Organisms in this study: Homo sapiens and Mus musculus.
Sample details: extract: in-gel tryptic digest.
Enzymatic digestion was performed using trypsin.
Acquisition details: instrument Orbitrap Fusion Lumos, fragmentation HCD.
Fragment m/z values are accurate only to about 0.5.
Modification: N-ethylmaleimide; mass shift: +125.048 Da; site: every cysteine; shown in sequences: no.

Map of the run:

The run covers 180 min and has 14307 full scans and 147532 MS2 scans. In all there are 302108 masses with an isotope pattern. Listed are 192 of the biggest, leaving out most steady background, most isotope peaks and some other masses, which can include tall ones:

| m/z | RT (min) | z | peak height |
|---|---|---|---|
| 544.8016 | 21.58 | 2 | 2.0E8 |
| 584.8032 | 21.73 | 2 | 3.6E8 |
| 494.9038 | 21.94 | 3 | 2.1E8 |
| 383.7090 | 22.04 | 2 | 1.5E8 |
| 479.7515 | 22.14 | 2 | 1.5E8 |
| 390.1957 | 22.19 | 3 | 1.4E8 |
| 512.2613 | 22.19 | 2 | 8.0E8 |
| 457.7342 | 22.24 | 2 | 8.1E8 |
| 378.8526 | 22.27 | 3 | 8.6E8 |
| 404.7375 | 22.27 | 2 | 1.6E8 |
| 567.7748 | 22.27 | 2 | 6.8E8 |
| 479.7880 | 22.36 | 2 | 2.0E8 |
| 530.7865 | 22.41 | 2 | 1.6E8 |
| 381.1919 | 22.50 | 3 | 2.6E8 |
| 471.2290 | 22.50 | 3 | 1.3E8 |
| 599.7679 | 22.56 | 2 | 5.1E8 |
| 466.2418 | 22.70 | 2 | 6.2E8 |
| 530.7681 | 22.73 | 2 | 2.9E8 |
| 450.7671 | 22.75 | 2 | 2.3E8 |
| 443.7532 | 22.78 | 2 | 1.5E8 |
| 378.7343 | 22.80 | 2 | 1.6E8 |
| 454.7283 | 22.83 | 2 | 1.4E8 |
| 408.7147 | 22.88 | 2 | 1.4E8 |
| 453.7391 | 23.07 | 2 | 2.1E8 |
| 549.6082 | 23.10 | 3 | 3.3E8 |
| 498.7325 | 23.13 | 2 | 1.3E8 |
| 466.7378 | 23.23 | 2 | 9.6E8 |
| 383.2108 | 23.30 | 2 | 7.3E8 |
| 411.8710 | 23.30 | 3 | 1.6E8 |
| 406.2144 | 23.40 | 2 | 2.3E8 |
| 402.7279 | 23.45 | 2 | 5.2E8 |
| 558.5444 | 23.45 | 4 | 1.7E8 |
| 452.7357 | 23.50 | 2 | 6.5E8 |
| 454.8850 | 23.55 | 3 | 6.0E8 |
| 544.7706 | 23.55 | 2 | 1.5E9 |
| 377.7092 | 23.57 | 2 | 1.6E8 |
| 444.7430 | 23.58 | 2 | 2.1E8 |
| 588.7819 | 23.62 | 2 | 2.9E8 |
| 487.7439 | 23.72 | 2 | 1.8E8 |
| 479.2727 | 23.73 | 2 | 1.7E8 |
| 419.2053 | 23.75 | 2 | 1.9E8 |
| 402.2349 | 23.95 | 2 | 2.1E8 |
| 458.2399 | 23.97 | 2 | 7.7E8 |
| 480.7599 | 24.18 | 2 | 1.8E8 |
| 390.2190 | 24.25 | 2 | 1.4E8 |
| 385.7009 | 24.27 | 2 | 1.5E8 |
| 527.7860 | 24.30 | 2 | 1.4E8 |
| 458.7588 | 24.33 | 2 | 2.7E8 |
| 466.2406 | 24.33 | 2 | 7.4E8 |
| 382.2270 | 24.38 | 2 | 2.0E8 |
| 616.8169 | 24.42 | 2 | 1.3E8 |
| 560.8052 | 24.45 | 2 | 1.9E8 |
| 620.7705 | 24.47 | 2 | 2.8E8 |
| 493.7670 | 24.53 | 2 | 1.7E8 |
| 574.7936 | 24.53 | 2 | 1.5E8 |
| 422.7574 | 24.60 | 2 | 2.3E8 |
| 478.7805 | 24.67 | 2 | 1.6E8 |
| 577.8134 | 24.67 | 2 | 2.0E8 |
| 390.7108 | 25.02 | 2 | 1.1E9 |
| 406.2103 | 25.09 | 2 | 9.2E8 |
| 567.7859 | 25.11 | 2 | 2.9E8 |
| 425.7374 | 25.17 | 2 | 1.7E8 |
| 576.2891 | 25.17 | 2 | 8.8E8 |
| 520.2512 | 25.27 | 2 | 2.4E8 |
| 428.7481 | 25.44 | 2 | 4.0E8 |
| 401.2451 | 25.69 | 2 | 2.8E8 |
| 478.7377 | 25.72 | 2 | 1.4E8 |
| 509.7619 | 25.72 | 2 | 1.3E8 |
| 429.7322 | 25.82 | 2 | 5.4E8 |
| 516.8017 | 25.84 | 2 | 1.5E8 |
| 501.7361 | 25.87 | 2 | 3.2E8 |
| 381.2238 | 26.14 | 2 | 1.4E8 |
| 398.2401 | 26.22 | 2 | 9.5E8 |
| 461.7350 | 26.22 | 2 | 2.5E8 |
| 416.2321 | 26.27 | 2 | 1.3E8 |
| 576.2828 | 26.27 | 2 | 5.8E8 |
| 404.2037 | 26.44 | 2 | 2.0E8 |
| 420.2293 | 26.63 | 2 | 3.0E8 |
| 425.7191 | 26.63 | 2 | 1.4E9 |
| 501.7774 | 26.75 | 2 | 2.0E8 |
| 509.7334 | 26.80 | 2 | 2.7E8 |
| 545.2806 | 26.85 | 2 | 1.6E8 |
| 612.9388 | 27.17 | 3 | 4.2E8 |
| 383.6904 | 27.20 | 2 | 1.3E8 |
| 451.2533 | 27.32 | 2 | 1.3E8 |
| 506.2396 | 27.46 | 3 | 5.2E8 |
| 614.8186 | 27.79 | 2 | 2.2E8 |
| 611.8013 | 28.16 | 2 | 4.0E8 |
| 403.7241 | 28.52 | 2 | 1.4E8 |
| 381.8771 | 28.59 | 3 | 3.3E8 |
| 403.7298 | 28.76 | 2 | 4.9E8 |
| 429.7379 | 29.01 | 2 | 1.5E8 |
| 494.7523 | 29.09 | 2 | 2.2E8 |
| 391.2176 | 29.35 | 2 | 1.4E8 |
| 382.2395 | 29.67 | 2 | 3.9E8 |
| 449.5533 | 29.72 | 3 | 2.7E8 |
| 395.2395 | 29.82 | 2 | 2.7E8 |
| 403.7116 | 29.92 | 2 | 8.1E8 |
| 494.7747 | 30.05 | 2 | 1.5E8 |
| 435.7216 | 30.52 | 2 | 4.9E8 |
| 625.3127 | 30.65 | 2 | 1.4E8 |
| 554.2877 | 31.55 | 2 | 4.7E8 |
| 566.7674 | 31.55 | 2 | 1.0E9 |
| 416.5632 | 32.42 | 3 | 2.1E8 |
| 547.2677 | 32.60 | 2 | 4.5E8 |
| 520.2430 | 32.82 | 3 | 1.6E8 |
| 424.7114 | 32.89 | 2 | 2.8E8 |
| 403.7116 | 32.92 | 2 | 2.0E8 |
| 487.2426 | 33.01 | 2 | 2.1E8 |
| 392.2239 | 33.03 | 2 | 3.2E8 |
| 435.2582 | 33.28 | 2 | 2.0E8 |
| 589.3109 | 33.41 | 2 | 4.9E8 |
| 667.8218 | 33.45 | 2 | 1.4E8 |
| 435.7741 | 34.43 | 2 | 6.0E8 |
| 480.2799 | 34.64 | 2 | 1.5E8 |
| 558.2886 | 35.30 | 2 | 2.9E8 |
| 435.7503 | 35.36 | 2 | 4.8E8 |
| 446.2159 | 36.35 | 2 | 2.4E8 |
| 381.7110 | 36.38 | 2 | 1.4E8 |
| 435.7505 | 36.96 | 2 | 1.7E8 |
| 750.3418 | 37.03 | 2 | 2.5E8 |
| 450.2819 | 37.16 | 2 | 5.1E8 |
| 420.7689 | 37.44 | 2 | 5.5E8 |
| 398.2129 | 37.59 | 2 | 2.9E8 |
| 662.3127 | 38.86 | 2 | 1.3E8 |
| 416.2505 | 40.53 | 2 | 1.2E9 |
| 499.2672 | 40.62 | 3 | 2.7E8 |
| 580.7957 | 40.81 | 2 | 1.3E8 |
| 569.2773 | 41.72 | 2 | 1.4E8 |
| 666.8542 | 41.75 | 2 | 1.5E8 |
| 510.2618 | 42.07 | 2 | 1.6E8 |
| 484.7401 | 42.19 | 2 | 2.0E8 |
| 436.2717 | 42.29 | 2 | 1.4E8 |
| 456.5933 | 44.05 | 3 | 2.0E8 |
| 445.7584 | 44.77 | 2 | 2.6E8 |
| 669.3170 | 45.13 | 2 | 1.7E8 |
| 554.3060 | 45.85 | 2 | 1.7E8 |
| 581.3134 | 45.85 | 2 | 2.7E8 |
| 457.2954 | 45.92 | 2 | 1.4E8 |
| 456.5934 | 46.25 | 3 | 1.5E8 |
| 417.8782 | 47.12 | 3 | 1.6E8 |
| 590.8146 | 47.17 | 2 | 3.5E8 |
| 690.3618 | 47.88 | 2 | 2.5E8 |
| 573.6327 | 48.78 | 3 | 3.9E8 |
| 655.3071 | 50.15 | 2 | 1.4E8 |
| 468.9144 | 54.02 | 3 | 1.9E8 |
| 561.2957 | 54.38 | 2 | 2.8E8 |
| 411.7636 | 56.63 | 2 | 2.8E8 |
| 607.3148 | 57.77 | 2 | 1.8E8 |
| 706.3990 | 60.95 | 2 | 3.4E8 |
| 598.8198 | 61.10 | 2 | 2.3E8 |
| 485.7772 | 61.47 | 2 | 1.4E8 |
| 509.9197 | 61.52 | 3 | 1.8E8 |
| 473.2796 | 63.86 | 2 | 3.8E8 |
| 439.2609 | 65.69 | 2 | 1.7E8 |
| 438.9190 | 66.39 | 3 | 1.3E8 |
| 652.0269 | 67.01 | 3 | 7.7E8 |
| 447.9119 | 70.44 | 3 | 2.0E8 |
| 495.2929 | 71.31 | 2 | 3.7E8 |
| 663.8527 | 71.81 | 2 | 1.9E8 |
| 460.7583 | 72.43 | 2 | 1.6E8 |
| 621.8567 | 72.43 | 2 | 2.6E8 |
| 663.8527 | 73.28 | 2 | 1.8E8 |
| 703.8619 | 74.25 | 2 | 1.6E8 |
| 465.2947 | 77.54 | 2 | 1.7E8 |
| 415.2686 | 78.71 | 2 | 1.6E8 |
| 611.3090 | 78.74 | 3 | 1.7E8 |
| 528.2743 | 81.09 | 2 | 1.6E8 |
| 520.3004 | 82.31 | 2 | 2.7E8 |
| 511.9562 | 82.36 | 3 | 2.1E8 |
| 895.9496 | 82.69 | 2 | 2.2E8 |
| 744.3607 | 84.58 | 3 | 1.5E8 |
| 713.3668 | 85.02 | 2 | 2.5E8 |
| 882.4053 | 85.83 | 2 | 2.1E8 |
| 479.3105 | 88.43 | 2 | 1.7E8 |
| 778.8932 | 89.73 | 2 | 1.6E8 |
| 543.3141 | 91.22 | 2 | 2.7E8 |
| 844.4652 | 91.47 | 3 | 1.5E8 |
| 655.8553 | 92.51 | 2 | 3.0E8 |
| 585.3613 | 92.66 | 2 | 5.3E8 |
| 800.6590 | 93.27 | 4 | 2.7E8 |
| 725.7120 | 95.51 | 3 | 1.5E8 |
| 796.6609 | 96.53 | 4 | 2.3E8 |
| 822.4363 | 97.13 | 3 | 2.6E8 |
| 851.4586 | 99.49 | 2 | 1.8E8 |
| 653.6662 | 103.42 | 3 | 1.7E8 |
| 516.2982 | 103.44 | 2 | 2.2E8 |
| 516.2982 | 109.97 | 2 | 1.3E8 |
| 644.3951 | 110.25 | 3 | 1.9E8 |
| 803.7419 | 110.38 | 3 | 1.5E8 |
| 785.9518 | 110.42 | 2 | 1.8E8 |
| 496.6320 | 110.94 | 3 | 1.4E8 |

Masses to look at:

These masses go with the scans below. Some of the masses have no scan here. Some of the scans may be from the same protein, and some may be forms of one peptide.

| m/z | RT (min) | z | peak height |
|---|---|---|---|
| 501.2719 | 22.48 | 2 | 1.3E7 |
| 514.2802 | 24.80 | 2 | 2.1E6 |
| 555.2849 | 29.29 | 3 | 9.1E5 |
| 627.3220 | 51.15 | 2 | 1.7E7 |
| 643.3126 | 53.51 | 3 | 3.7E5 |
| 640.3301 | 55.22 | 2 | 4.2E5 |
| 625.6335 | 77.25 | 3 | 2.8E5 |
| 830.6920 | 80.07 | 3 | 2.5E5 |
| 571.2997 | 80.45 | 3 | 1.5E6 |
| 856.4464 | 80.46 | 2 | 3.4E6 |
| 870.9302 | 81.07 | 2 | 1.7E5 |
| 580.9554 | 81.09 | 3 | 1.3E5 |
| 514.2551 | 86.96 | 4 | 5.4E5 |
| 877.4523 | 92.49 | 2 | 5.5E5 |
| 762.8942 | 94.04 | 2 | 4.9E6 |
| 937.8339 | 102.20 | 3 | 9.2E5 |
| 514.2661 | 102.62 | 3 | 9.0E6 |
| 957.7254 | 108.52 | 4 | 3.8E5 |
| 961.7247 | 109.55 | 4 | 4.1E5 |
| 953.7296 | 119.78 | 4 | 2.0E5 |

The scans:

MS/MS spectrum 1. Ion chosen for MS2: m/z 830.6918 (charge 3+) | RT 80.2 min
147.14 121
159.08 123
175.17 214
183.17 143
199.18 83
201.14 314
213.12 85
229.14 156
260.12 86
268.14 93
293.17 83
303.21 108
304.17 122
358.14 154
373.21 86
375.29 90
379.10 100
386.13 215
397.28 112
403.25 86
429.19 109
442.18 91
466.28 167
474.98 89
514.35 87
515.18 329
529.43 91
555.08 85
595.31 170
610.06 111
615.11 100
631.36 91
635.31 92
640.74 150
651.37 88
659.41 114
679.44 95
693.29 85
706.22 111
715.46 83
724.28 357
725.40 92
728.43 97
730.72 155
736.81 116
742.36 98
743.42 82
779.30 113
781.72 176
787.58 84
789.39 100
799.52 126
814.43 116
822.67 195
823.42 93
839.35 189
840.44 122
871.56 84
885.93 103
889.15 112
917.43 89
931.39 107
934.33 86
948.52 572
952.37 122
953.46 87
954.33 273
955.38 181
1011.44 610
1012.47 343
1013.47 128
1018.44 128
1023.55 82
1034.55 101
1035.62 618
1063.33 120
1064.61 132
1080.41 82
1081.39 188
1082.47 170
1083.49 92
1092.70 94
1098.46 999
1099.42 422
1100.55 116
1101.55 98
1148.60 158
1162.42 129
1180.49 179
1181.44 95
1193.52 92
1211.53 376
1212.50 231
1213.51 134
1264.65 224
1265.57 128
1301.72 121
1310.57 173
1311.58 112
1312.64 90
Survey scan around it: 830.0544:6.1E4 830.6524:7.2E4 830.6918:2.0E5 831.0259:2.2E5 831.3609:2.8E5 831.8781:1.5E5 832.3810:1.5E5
Ion assignments: 175.17 is y1, 201.14 is a2, 229.14 is b2, 303.21 is y2, 358.14 is b3-H2O, 466.28 is y3, 595.31 is y4, 724.28 is y5, 725.40 is y5+i, 839.35 is y6, 840.44 is y6+i, 934.33 is b8-H2O, 948.52 is b17^2, 952.37 is b8, 953.46 is b8+i, 954.33 is y7, 955.38 is y7+i, 1011.44 is y8, 1012.47 is y8+i, 1080.41 is y9-H2O, 1081.39 is b9, 1098.46 is y9, 1099.42 is y9+i, 1180.49 is b10, 1181.44 is b10+i, 1211.53 is y10, 1212.50 is y10+i, 1310.57 is y11, 1311.58 is y11+i
Best match: EVFSSCSSEVVLSGDDEEYQR (99%)
Source protein: Neuroblast differentiation-associated protein AHNAK (AHNAK, Q09666, Homo sapiens)

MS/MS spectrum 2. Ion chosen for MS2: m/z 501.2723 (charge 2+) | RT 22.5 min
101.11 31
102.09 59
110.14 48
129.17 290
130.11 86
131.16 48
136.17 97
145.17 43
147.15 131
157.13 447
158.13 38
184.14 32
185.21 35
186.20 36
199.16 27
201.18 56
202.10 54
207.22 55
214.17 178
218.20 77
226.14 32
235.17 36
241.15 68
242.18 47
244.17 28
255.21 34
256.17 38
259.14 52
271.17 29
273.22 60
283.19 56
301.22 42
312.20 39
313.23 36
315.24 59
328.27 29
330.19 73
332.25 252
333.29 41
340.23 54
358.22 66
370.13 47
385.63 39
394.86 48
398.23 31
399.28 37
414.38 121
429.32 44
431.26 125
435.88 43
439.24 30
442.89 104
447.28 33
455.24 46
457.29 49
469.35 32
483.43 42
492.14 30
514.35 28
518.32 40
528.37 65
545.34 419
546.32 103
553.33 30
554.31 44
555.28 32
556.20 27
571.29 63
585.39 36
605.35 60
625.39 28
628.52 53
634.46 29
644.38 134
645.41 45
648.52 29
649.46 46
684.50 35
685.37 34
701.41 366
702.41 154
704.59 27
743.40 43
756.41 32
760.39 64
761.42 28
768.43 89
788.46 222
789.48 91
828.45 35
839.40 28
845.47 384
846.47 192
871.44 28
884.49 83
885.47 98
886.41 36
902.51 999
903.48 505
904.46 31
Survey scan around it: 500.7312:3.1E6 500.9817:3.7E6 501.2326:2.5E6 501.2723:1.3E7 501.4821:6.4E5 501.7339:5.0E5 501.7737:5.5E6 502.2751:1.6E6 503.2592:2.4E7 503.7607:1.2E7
Ion assignments: 129.17 is a2 or y1-H2O, 147.15 is y1, 157.13 is b2, 186.20 is a3, 201.18 is y2-NH3, 214.17 is b3, 218.20 is y2, 283.19 is b4-H2O, 301.22 is b4, 315.24 is y3-NH3, 332.25 is y3, 340.23 is b5-H2O, 358.22 is b5, 414.38 is y9-H2O^2 or y4-NH3, 431.26 is y4, 439.24 is b6-H2O, 442.89 is y10-H2O^2, 457.29 is b6, 545.34 is y5, 546.32 is y5+i, 553.33 is b7-H2O, 554.31 is b7-NH3, 571.29 is b7, 644.38 is y6, 645.41 is y6+i, 701.41 is y7, 702.41 is y7+i, 788.46 is y8, 789.48 is y8+i, 828.45 is y9-NH3, 845.47 is y9, 846.47 is y9+i, 884.49 is y10-H2O, 885.47 is y10-NH3, 886.41 is y10-NH3+i, 902.51 is y10, 903.48 is y10+i
Best match: VGGSGVNVNAK (99%)
Source protein: Neuroblast differentiation-associated protein AHNAK (AHNAK, Q09666, Homo sapiens)

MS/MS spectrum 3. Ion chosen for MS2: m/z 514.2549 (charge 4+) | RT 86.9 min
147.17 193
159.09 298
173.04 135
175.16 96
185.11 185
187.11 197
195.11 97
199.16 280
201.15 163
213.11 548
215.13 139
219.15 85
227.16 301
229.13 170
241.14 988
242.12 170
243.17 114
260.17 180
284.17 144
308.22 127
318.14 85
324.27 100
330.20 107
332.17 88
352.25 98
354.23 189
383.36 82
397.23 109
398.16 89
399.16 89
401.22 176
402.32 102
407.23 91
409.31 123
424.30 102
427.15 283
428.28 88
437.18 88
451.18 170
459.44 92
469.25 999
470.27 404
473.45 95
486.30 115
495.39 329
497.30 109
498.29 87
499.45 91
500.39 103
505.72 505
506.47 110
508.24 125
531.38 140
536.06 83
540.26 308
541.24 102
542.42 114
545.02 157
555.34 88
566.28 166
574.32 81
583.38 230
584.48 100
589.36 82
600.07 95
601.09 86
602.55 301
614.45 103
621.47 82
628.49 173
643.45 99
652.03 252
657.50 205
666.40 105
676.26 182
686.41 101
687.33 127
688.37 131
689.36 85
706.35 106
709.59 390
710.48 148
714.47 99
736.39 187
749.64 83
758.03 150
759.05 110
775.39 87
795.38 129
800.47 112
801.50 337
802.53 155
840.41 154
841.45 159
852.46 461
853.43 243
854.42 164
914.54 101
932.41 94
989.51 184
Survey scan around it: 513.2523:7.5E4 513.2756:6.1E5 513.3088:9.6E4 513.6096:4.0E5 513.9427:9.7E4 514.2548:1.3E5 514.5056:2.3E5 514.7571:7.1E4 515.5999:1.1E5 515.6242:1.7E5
Ion assignments: 147.17 is y1, 159.09 is immonium W, 213.11 is a2, 241.14 is b2, 260.17 is y2, 354.23 is b3, 397.23 is y3, 469.25 is b4, 470.27 is b4+i, 495.39 is y8^2, 505.72 is y13^3, 540.26 is b5, 541.24 is b5+i, 545.02 is y9^2, 566.28 is y4-NH3, 583.38 is y4, 584.48 is y4+i, 602.55 is y10^2, 652.03 is y11^2, 709.59 is y12^2, 736.39 is b14^2, 758.03 is y13^2, 795.38 is y6, 852.46 is y7, 853.43 is y7+i, 989.51 is y8
Best match: [Delta:H(2)C(2)]-VDIDAPDVDVHGPDWHLK (85%)
Source protein: Neuroblast differentiation-associated protein AHNAK (AHNAK, Q09666, Homo sapiens)

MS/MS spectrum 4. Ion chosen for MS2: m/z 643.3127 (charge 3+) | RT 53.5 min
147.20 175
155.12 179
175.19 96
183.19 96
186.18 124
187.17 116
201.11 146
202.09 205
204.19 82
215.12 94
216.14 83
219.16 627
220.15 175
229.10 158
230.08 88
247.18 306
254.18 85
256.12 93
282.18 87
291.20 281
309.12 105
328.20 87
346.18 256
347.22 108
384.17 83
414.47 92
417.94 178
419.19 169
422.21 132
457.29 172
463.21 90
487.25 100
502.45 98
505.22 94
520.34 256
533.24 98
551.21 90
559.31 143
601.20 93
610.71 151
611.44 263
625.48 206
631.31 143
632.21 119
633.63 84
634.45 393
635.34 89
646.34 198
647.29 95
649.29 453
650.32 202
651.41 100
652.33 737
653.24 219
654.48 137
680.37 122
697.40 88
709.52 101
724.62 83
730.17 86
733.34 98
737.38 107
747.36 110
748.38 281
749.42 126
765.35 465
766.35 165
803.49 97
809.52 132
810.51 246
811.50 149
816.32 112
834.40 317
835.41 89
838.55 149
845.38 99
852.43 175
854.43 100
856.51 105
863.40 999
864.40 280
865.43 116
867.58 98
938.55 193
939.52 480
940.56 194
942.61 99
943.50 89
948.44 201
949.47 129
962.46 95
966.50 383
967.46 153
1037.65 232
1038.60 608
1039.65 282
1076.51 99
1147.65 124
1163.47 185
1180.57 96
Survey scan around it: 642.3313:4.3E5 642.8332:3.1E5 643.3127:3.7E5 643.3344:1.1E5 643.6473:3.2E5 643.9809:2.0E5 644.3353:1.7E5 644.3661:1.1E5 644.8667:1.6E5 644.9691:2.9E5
Ion assignments: 147.20 is y1, 155.12 is b2^2, 186.18 is y2-H2O, 204.19 is y2, 291.20 is y3, 309.12 is b2, 419.19 is y4, 422.21 is b3, 505.22 is b4-H2O, 520.34 is y5, 533.24 is b9^2, 631.31 is y6-H2O or b11-H2O^2, 649.29 is y6, 650.32 is y6+i, 652.33 is b5, 653.24 is b5+i, 747.36 is b6-H2O, 748.38 is y7, 749.42 is y7+i, 765.35 is b6, 766.35 is b6+i, 810.51 is y15^2 or b14-H2O^2, 834.40 is b7-H2O, 835.41 is b7-H2O+i, 852.43 is b7, 863.40 is y8, 864.40 is y8+i, 948.44 is b8-H2O, 949.47 is b8-H2O+i, 962.46 is y9, 966.50 is b8, 967.46 is b8+i, 1076.51 is y10, 1163.47 is y11, 1180.57 is b10
Best match: [Acetyl]-HELTEISNVDVETQSGK (80%)
Source protein: Neuroblast differentiation-associated protein AHNAK (AHNAK, Q09666, Homo sapiens), if the peptide is right

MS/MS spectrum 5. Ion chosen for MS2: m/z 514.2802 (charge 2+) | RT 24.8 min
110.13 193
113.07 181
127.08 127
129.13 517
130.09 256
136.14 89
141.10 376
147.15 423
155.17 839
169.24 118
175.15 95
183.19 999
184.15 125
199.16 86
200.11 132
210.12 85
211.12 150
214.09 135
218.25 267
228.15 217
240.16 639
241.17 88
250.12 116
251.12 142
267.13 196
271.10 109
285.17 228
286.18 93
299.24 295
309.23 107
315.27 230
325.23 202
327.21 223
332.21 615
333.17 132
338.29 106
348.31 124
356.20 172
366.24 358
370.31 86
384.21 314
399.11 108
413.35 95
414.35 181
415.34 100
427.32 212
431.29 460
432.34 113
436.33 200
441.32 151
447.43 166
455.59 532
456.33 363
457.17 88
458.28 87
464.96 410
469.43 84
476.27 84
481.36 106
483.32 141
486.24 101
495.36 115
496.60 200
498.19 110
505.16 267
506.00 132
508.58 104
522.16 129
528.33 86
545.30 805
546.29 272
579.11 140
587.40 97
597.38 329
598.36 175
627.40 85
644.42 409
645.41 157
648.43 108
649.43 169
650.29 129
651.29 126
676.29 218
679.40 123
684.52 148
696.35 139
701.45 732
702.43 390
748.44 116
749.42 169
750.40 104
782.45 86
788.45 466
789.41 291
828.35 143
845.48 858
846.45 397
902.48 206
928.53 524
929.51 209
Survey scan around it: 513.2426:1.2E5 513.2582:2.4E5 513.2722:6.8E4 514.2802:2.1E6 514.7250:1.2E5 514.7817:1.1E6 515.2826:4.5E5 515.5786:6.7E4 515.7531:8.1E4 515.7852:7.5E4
Relative to scan 2, this peptide measures about 26.02 Da heavier. Shared peaks include scan 2's y3, y4, y5, y6, y7, y8, y9 and y10. Moved by the same mass: that scan's b2 to 183.19, b3 to 240.16, b4 to 327.21, b5 to 384.21, b6 to 483.32.
Ion assignments: 129.13 is y1-H2O, 147.15 is y1, 155.17 is a2, 183.19 is b2, 218.25 is y2, 240.16 is b3, 299.24 is a4, 309.23 is b4-H2O, 327.21 is b4, 332.21 is y3, 366.24 is b5-H2O, 384.21 is b5, 431.29 is y4, 432.34 is y4+i, 483.32 is b6, 528.33 is y5-NH3, 545.30 is y5, 546.29 is y5+i, 597.38 is b7, 627.40 is y6-NH3, 644.42 is y6, 645.41 is y6+i, 679.40 is b8-NH3, 696.35 is b8, 701.45 is y7, 702.43 is y7+i, 788.45 is y8, 789.41 is y8+i, 845.48 is y9, 846.45 is y9+i, 902.48 is y10
Best match: [Delta:H(2)C(2)]-VGGSGVNVNAK (85%)
Source protein: Neuroblast differentiation-associated protein AHNAK (AHNAK, Q09666, Homo sapiens)

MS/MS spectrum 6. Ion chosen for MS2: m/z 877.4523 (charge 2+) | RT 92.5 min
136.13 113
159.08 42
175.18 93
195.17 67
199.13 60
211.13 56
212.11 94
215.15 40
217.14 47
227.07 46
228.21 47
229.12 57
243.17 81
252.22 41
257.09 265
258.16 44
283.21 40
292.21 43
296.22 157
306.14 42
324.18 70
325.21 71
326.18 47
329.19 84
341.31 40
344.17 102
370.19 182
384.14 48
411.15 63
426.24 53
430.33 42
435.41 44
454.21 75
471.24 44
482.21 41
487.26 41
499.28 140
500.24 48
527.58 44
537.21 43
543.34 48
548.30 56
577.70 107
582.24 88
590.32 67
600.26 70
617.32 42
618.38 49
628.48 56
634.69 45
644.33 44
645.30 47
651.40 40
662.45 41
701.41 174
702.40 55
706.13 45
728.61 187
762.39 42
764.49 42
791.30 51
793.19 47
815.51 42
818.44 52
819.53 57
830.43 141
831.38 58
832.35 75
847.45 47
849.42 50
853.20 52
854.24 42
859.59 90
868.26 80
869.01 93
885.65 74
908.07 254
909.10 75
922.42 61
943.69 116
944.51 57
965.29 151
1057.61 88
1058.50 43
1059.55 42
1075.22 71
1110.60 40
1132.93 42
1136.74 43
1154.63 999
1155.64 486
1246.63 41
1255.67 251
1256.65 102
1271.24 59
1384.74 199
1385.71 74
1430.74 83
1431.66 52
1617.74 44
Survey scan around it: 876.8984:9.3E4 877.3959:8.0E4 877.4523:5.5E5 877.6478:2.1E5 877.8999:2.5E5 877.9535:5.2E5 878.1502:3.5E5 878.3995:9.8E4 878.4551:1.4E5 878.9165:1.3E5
Ion assignments: 175.18 is y1, 229.12 is a2, 257.09 is b2, 329.19 is y3, 370.19 is b3, 430.33 is y4, 471.24 is a4, 499.28 is b4, 500.24 is b4+i, 543.34 is y5, 577.70 is y11^2, 582.24 is b5-H2O, 600.26 is b5, 628.48 is y12^2, 644.33 is y6, 701.41 is y7, 702.40 is y7+i, 830.43 is y8, 831.38 is y8+i, 868.26 is p-H2O^2, 943.69 is y9, 944.51 is y9+i, 1057.61 is y10, 1058.50 is y10+i, 1110.60 is b10, 1154.63 is y11, 1155.64 is y11+i, 1255.67 is y12, 1256.65 is y12+i, 1384.74 is y13, 1385.71 is y13+i
Best match: [Acetyl]-VDIETPNLEGTLTGPR (85%)
Source protein: Neuroblast differentiation-associated protein AHNAK (AHNAK, Q09666, Homo sapiens)

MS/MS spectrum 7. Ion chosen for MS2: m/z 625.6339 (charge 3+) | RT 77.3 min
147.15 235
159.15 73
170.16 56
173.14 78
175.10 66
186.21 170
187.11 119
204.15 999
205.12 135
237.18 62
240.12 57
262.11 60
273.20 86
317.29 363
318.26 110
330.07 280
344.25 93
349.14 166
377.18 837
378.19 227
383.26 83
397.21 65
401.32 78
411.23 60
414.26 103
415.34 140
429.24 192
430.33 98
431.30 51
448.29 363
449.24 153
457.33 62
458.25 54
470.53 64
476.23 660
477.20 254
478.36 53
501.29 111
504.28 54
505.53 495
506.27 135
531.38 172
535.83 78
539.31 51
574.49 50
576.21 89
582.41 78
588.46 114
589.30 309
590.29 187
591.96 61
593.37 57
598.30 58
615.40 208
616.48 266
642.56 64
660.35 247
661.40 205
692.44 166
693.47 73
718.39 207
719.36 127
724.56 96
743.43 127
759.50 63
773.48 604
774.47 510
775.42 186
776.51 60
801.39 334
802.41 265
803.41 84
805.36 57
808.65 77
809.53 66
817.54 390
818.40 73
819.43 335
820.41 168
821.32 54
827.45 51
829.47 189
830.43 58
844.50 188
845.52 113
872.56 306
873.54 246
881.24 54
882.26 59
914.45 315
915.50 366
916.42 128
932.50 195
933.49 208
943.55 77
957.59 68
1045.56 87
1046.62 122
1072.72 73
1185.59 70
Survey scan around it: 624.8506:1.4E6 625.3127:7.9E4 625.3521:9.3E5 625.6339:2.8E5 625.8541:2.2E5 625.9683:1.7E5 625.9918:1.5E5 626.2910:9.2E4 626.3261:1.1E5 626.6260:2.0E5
Ion assignments: 159.15 is y3^2, 175.10 is y1, 273.20 is b2, 317.29 is y3, 330.07 is b3, 411.23 is b4-H2O, 414.26 is y4, 429.24 is b4, 501.29 is y5, 576.21 is b5, 615.40 is y6, 743.43 is y7, 773.48 is y14^2, 844.50 is y8, 845.52 is y8+i, 932.50 is b8, 943.55 is y9, 1072.72 is y10
Best match: [Acetyl]-DDGVFVQEVTQNSPAAR (85%)
Source protein: Neuroblast differentiation-associated protein AHNAK (AHNAK, Q09666, Homo sapiens)

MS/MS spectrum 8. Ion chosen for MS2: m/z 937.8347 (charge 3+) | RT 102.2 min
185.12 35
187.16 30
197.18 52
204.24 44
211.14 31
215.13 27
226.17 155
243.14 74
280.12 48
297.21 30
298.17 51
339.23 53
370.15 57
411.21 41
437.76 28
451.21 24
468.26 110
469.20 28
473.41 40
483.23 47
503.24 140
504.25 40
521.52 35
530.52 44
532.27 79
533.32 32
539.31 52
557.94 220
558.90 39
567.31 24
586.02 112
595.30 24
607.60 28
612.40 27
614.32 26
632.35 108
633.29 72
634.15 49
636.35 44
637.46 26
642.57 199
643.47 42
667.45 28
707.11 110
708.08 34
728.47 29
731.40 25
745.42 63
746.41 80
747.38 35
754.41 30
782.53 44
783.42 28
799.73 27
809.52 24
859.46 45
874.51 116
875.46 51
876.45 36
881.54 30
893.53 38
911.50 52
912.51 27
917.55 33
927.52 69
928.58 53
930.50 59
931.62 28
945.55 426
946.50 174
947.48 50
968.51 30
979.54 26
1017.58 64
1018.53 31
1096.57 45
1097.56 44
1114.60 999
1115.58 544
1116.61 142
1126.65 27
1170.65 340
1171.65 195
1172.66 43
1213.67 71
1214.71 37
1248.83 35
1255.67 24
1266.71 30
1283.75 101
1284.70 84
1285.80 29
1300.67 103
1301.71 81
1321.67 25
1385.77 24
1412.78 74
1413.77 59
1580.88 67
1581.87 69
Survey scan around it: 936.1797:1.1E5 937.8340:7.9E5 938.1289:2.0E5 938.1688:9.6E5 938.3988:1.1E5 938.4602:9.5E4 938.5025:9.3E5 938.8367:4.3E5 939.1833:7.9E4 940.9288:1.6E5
Ion assignments: none
Best match: unassigned

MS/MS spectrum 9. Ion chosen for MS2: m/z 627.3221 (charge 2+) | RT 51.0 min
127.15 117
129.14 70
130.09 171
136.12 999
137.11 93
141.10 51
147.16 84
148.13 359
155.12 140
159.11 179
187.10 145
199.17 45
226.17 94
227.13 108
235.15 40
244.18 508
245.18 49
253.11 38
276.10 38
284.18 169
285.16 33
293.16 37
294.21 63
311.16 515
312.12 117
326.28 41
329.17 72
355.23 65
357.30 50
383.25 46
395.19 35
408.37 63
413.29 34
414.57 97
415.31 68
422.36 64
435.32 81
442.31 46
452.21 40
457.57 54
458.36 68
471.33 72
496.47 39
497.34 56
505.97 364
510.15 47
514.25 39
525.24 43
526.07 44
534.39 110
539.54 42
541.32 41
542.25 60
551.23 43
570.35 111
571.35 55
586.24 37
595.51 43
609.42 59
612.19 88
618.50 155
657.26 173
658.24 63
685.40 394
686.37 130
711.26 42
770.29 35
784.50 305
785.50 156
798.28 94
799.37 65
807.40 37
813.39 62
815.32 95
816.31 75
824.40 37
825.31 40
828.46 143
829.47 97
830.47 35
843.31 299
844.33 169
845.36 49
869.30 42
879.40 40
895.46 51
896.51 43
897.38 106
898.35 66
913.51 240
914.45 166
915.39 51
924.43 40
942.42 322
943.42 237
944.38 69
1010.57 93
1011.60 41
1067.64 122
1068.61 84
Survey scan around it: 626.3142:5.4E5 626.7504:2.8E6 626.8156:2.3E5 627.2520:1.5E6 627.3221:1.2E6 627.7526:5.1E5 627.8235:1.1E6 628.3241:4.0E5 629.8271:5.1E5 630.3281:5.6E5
Ion assignments: 129.14 is y1-H2O, 130.09 is y1-NH3, 147.16 is y1, 159.11 is a2, 187.10 is b2, 226.17 is y2-H2O or b3-H2O, 227.13 is y2-NH3 or b3-NH3, 244.18 is y2, 357.30 is y3, 442.31 is a5, 452.21 is b5-H2O, 471.33 is y4, 505.97 is y9^2, 534.39 is y10^2, 541.32 is a6, 551.23 is b6-H2O, 570.35 is y5, 571.35 is y5+i, 618.50 is p-H2O^2, 685.40 is y6, 686.37 is y6+i, 784.50 is y7, 785.50 is y7+i, 879.40 is b9-H2O, 895.46 is y8-H2O, 897.38 is b9, 898.35 is b9+i, 913.51 is y8, 914.45 is y8+i, 1010.57 is y9, 1011.60 is y9+i, 1067.64 is y10, 1068.61 is y10+i
Best match: GEGPEVDVNLPK (99%)
Source protein: Neuroblast differentiation-associated protein AHNAK (AHNAK, Q09666, Homo sapiens)

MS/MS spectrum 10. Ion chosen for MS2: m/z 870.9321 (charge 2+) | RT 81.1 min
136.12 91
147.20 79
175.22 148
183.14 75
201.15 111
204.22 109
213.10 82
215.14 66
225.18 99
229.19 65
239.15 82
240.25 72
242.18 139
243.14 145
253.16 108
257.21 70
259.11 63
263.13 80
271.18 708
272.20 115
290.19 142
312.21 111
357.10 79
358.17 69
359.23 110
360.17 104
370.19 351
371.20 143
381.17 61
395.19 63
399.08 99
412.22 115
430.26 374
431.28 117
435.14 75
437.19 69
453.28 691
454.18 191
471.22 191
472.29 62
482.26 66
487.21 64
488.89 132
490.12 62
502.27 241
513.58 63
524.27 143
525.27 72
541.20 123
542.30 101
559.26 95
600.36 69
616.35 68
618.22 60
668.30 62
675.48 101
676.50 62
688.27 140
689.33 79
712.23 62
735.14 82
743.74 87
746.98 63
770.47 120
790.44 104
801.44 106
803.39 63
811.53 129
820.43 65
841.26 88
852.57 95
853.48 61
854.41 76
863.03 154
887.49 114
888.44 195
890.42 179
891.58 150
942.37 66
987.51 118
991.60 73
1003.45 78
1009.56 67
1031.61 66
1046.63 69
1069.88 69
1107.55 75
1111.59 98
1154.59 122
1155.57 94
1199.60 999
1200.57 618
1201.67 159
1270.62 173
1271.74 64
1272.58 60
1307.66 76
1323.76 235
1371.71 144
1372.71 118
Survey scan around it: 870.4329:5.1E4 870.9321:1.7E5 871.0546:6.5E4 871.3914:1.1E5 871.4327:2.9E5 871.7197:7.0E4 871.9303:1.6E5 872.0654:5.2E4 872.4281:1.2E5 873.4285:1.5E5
Ion assignments: 147.20 is y1, 204.22 is y2, 243.14 is a2, 253.16 is b2-H2O, 271.18 is b2, 370.19 is b3, 412.22 is y4-H2O, 430.26 is y4, 431.28 is y4+i, 453.28 is b4-H2O, 454.18 is b4-H2O+i, 471.22 is b4, 472.29 is b4+i, 524.27 is b5-H2O, 559.26 is y5, 600.36 is y11^2, 688.27 is y6, 689.33 is y6+i, 801.44 is y7, 853.48 is b8, 888.44 is y8, 987.51 is y9, 1154.59 is a11, 1199.60 is y11, 1200.57 is y11+i, 1270.62 is y12, 1271.74 is y12+i, 1371.71 is y13, 1372.71 is y13+i
Best match: [Acetyl]-IDVTAPDVSIEEPEGK (85%)
Source protein: Neuroblast differentiation-associated protein AHNAK (AHNAK, Q09666, Homo sapiens)

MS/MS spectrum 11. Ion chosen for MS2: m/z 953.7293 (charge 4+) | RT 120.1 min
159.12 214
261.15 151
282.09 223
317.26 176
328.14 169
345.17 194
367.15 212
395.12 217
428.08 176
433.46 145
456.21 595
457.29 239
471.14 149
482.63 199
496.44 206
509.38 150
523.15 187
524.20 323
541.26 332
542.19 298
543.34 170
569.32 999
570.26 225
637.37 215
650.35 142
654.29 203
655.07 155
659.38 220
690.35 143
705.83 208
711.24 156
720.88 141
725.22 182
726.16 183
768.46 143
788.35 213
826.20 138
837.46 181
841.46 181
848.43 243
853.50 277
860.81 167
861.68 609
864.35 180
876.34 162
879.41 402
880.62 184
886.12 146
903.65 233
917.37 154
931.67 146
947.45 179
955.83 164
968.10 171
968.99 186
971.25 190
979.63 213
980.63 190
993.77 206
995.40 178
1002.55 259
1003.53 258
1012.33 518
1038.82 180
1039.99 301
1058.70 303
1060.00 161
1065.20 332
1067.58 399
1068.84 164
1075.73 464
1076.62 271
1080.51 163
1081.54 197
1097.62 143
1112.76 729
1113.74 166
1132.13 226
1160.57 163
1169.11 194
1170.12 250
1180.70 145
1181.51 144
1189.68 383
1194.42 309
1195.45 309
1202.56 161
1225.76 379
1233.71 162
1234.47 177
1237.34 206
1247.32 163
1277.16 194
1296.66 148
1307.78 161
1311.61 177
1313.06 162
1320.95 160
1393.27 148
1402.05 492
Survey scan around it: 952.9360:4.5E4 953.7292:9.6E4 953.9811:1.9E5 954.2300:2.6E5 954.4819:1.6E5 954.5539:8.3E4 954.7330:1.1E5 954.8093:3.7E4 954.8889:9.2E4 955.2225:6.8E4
Ion assignments: 317.26 is y3, 328.14 is b3, 456.21 is b4, 457.29 is b4+i, 541.26 is y10^2 or a5, 569.32 is b5, 570.26 is b5+i, 637.37 is y6-NH3, 650.35 is b6-H2O, 654.29 is y6, 725.22 is b7, 848.43 is y8, 879.41 is b9-H2O, 968.10 is y18^2 or b18^2, 979.63 is y9, 1075.73 is y20^2, 1080.51 is y10, 1132.13 is y21^2, 1194.42 is y11, 1307.78 is y12, 1402.05 is y25^2
Best match: [Delta:H(2)C(2)]-EGDQIVGATIYFDNLQSGEVTQLLNTMGHHTVGLK (90%)
Source protein: Neuroblast differentiation-associated protein AHNAK (AHNAK, Q09666, Homo sapiens)

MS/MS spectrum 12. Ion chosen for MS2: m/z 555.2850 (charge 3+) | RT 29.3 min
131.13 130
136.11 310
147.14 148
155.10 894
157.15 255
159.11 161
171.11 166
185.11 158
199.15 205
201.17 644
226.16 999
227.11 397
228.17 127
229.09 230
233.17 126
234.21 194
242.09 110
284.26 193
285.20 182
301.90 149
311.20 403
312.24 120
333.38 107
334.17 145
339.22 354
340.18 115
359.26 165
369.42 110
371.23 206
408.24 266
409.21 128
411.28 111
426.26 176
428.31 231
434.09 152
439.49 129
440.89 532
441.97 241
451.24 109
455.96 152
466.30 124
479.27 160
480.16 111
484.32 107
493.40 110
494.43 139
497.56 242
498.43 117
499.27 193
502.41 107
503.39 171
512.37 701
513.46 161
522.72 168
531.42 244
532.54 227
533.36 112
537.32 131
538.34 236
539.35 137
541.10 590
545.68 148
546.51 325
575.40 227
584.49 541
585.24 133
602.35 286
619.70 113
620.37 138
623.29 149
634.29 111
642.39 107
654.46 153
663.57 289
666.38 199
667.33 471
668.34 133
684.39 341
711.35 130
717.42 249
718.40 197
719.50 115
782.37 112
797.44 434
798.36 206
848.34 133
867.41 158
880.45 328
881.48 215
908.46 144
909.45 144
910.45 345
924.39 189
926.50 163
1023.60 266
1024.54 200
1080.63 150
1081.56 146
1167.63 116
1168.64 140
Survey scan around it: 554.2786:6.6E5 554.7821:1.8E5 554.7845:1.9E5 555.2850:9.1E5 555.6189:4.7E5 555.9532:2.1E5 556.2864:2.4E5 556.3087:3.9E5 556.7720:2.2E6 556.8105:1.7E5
Ion assignments: 147.14 is y1, 155.10 is b2, 226.16 is b3, 234.21 is y2, 311.20 is a4, 339.22 is b4, 371.23 is y3, 408.24 is b5-H2O, 411.28 is y4-NH3, 426.26 is b5, 428.31 is y4, 479.27 is b6-H2O, 499.27 is y5, 512.37 is y10^2, 538.34 is y6-H2O, 541.10 is y11^2, 584.49 is y12^2, 663.57 is y14^2, 666.38 is y7-H2O, 667.33 is y7-NH3, 668.34 is y7-NH3+i, 684.39 is y7, 797.44 is y8, 798.36 is y8+i, 867.41 is b10, 926.50 is y9, 1023.60 is y10, 1024.54 is y10+i, 1080.63 is y11, 1167.63 is y12
Best match: [Delta:H(2)C(2)]-AGAISASGPELQGAGHSK (90%)
Source protein: Neuroblast differentiation-associated protein AHNAK (AHNAK, Q09666, Homo sapiens)

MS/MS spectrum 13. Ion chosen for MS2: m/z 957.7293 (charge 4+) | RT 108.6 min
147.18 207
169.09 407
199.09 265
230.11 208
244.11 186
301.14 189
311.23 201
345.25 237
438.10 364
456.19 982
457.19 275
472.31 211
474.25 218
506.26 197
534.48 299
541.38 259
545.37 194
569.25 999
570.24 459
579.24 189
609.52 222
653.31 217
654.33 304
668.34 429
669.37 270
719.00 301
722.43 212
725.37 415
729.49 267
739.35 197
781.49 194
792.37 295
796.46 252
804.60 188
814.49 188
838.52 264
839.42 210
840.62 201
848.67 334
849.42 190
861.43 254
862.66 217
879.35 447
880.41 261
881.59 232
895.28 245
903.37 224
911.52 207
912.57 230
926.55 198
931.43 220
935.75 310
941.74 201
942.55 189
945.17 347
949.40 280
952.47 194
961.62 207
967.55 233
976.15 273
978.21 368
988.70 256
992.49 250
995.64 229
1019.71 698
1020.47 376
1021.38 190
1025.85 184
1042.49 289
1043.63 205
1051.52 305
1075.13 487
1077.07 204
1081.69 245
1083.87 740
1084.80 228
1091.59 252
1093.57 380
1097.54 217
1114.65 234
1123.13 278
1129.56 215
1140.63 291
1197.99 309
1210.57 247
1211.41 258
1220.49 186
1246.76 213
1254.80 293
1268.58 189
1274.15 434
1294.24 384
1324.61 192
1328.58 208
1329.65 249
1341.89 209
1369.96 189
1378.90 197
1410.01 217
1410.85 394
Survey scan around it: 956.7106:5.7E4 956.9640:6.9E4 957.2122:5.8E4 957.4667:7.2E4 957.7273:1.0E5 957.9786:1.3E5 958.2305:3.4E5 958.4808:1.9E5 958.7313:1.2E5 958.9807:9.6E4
Against scan 11, this peptide measures about 16.00 Da heavier. Shared peaks include that scan's b4, b5, b7, y6 and y8. Shifted by that mass, divided by the ion's charge: that scan's y9 to 995.64, y11 to 1210.57, y20^2 to 1083.87, y25^2 to 1410.01.
Ion assignments: 147.18 is y1, 456.19 is b4, 457.19 is b4+i, 569.25 is b5, 570.24 is b5+i, 654.33 is y6, 668.34 is b6, 719.00 is y13^2, 725.37 is b7, 796.46 is b8, 848.67 is y8, 976.15 is y18^2, 978.21 is y26^3, 992.49 is b10-H2O, 995.64 is y9, 1019.71 is y19^2, 1083.87 is y20^2, 1210.57 is y11, 1254.80 is y23^2, 1410.01 is y25^2
Best match: [Delta:H(2)C(2)]-EGDQIVGATIYFDNLQSGEVTQLLNTM[Oxidation]GHHTVGLK (75%)
Source protein: Neuroblast differentiation-associated protein AHNAK (AHNAK, Q09666, Homo sapiens), if the peptide is right

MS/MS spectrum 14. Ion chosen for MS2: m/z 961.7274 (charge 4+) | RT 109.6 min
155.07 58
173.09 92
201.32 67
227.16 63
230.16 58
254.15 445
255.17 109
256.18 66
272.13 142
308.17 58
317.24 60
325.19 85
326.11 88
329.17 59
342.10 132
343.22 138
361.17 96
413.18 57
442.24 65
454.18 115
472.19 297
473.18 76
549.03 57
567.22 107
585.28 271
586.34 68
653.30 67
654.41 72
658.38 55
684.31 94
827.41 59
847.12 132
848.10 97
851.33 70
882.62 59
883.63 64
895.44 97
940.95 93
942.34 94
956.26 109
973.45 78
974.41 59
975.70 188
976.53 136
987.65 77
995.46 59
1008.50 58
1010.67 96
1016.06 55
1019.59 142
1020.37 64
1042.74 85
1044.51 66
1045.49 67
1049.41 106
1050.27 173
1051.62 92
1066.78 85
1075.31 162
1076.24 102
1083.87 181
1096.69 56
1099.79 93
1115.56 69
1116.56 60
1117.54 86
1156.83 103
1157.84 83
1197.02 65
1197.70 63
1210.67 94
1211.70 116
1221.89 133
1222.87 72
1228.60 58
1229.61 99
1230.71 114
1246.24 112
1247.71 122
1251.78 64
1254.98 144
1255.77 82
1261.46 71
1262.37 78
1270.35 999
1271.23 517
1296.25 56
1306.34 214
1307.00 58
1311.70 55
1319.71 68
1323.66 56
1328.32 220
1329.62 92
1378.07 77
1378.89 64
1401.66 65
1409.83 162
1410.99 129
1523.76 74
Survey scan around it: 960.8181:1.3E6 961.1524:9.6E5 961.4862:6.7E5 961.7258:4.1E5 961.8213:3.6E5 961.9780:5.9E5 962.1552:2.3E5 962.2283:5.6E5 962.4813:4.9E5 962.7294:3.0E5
Ion assignments: 317.24 is y3, 326.11 is b3-H2O, 454.18 is b4-H2O, 472.19 is b4, 473.18 is b4+i, 567.22 is b5-H2O, 585.28 is b5, 586.34 is b5+i, 654.41 is y6, 684.31 is b6, 895.44 is b9-H2O, 995.46 is y9, 1008.50 is b10-H2O, 1010.67 is y19-H2O^2, 1019.59 is y19^2, 1083.87 is y20^2, 1096.69 is y10, 1197.02 is y22^2, 1210.67 is y11, 1254.98 is y23^2, 1323.66 is y12, 1328.32 is y24^2, 1409.83 is y25^2
Best match: [Acetyl]-EGDQIVGATIYFDNLQSGEVTQLLNTM[Oxidation]GHHTVGLK (60%)
Source protein: Neuroblast differentiation-associated protein AHNAK (AHNAK, Q09666, Homo sapiens), if the peptide is right

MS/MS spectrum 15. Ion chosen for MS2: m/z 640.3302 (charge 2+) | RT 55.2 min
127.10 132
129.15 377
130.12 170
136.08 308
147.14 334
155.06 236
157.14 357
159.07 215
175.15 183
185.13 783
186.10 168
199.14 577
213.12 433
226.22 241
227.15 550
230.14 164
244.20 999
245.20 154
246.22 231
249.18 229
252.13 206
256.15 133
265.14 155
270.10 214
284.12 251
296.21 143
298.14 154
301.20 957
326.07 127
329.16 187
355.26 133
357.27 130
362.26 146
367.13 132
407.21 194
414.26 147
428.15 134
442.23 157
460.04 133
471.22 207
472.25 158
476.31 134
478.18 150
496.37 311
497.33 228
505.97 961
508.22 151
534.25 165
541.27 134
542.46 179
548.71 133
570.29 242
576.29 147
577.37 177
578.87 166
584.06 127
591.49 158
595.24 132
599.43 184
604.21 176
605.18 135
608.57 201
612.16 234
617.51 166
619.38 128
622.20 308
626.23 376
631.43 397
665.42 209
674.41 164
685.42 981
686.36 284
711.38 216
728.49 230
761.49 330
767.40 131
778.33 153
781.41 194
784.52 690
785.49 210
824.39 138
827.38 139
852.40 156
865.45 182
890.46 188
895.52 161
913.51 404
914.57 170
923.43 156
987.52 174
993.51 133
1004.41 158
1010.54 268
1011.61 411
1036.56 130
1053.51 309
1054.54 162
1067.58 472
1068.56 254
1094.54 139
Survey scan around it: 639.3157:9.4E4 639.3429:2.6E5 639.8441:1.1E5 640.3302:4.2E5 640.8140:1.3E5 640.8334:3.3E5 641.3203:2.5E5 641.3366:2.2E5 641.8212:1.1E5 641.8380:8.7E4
Against scan 9, the neutral mass is about 26.02 Da heavier. Recurring here: that scan's y4, y5, y6, y7, y8, y9, y9^2 and y10. Shifted by that mass: scan 9's b2 to 213.12, b9 to 923.43.
Ion assignments: 129.15 is y1-H2O, 147.14 is y1, 185.13 is a2, 213.12 is b2, 226.22 is y2-H2O, 244.20 is y2, 252.13 is b3-H2O, 270.10 is b3, 357.27 is y3, 367.13 is b4, 471.22 is y4, 478.18 is b5-H2O, 496.37 is b5, 505.97 is y9^2, 570.29 is y5, 595.24 is b6, 631.43 is p-H2O^2, 685.42 is y6, 686.36 is y6+i, 784.52 is y7, 785.49 is y7+i, 913.51 is y8, 914.57 is y8+i, 923.43 is b9, 993.51 is y9-NH3, 1010.54 is y9, 1036.56 is b10, 1067.58 is y10, 1068.56 is y10+i
Best match: [Delta:H(2)C(2)]-GEGPEVDVNLPK (85%)
Source protein: Neuroblast differentiation-associated protein AHNAK (AHNAK, Q09666, Homo sapiens)

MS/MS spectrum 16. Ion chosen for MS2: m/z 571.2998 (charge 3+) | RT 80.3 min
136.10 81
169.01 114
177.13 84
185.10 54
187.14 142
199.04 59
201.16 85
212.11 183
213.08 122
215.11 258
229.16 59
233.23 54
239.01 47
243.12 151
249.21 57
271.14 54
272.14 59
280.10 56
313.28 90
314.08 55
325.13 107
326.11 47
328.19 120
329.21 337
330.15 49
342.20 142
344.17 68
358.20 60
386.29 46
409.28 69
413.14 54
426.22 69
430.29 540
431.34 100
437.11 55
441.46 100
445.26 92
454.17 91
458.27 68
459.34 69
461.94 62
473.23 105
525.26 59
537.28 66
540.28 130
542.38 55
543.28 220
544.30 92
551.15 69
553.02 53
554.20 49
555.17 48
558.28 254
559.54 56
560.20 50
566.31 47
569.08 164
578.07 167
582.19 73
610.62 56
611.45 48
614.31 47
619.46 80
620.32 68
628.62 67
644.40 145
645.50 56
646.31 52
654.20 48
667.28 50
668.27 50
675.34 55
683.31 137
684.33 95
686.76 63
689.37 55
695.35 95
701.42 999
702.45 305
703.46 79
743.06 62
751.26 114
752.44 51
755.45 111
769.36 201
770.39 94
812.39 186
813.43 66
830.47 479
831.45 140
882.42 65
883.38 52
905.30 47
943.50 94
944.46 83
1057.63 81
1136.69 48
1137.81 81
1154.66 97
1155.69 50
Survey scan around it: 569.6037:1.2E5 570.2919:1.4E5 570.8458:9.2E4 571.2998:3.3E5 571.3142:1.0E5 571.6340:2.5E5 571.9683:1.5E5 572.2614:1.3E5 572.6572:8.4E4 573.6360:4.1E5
Compared with scan 6, this peptide measures about 42.01 Da lighter. The peaks in common include that scan's y5, y6, y7, y8, y9, y10, y11 and y11^2. Shifted by that mass: that scan's b2 to 215.11, b3 to 328.19, b5 to 558.28.
Ion assignments: 187.14 is a2, 215.11 is b2, 272.14 is y2, 328.19 is b3, 329.21 is y3, 430.29 is y4, 431.34 is y4+i, 540.28 is b5-H2O, 543.28 is y5, 544.30 is y5+i, 558.28 is b5, 578.07 is y11^2, 619.46 is y12-H2O^2, 644.40 is y6, 645.50 is y6+i, 683.31 is b13-H2O^2 or y7-H2O, 701.42 is y7, 702.45 is y7+i, 769.36 is b7, 770.39 is b7+i, 812.39 is y8-H2O, 830.47 is y8, 831.45 is y8+i, 882.42 is b8, 943.50 is y9, 1057.63 is y10, 1154.66 is y11, 1155.69 is y11+i
Best match: VDIETPNLEGTLTGPR (99%)
Source protein: Neuroblast differentiation-associated protein AHNAK (AHNAK, Q09666, Homo sapiens)

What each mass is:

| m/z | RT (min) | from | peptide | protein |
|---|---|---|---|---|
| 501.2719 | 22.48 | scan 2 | VGGSGVNVNAK | AHNAK |
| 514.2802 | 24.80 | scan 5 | [Delta:H(2)C(2)]-VGGSGVNVNAK | AHNAK |
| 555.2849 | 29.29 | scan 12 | [Delta:H(2)C(2)]-AGAISASGPELQGAGHSK | AHNAK |
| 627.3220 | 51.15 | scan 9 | GEGPEVDVNLPK | AHNAK |
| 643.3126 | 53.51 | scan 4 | [Acetyl]-HELTEISNVDVETQSGK (uncertain) | AHNAK, if the peptide is right |
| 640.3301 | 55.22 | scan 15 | [Delta:H(2)C(2)]-GEGPEVDVNLPK | AHNAK |
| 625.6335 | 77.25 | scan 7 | [Acetyl]-DDGVFVQEVTQNSPAAR | AHNAK |
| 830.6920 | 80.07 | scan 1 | EVFSSCSSEVVLSGDDEEYQR | AHNAK |
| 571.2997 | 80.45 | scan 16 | VDIETPNLEGTLTGPR | AHNAK |
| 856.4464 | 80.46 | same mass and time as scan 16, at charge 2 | VDIETPNLEGTLTGPR | AHNAK |
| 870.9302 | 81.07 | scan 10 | [Acetyl]-IDVTAPDVSIEEPEGK | AHNAK |
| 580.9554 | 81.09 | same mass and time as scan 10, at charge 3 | [Acetyl]-IDVTAPDVSIEEPEGK | AHNAK |
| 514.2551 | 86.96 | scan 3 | [Delta:H(2)C(2)]-VDIDAPDVDVHGPDWHLK | AHNAK |
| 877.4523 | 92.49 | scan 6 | [Acetyl]-VDIETPNLEGTLTGPR | AHNAK |
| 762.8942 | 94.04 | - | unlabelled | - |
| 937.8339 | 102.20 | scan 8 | unlabelled | - |
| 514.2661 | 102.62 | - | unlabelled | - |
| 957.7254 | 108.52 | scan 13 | [Delta:H(2)C(2)]-EGDQIVGATIYFDNLQSGEVTQLLNTM[Oxidation]GHHTVGLK (uncertain) | AHNAK, if the peptide is right |
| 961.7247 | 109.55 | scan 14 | [Acetyl]-EGDQIVGATIYFDNLQSGEVTQLLNTM[Oxidation]GHHTVGLK (uncertain) | AHNAK, if the peptide is right |
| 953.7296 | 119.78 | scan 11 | [Delta:H(2)C(2)]-EGDQIVGATIYFDNLQSGEVTQLLNTMGHHTVGLK | AHNAK |

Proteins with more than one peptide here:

- Scans 1, 2, 3, 5, 6, 7, 9, 10, 11, 12, 15 and 16: 9 peptides of Neuroblast differentiation-associated protein AHNAK (AHNAK, Q09666, Homo sapiens). These scans cover residues 29-45, 51-85, 103-123, 226-243, 253-263, 541-556, 731-748, 785-800 and 1141-1152 of its 5890 residues. Scans 4, 13 and 14 may belong here too.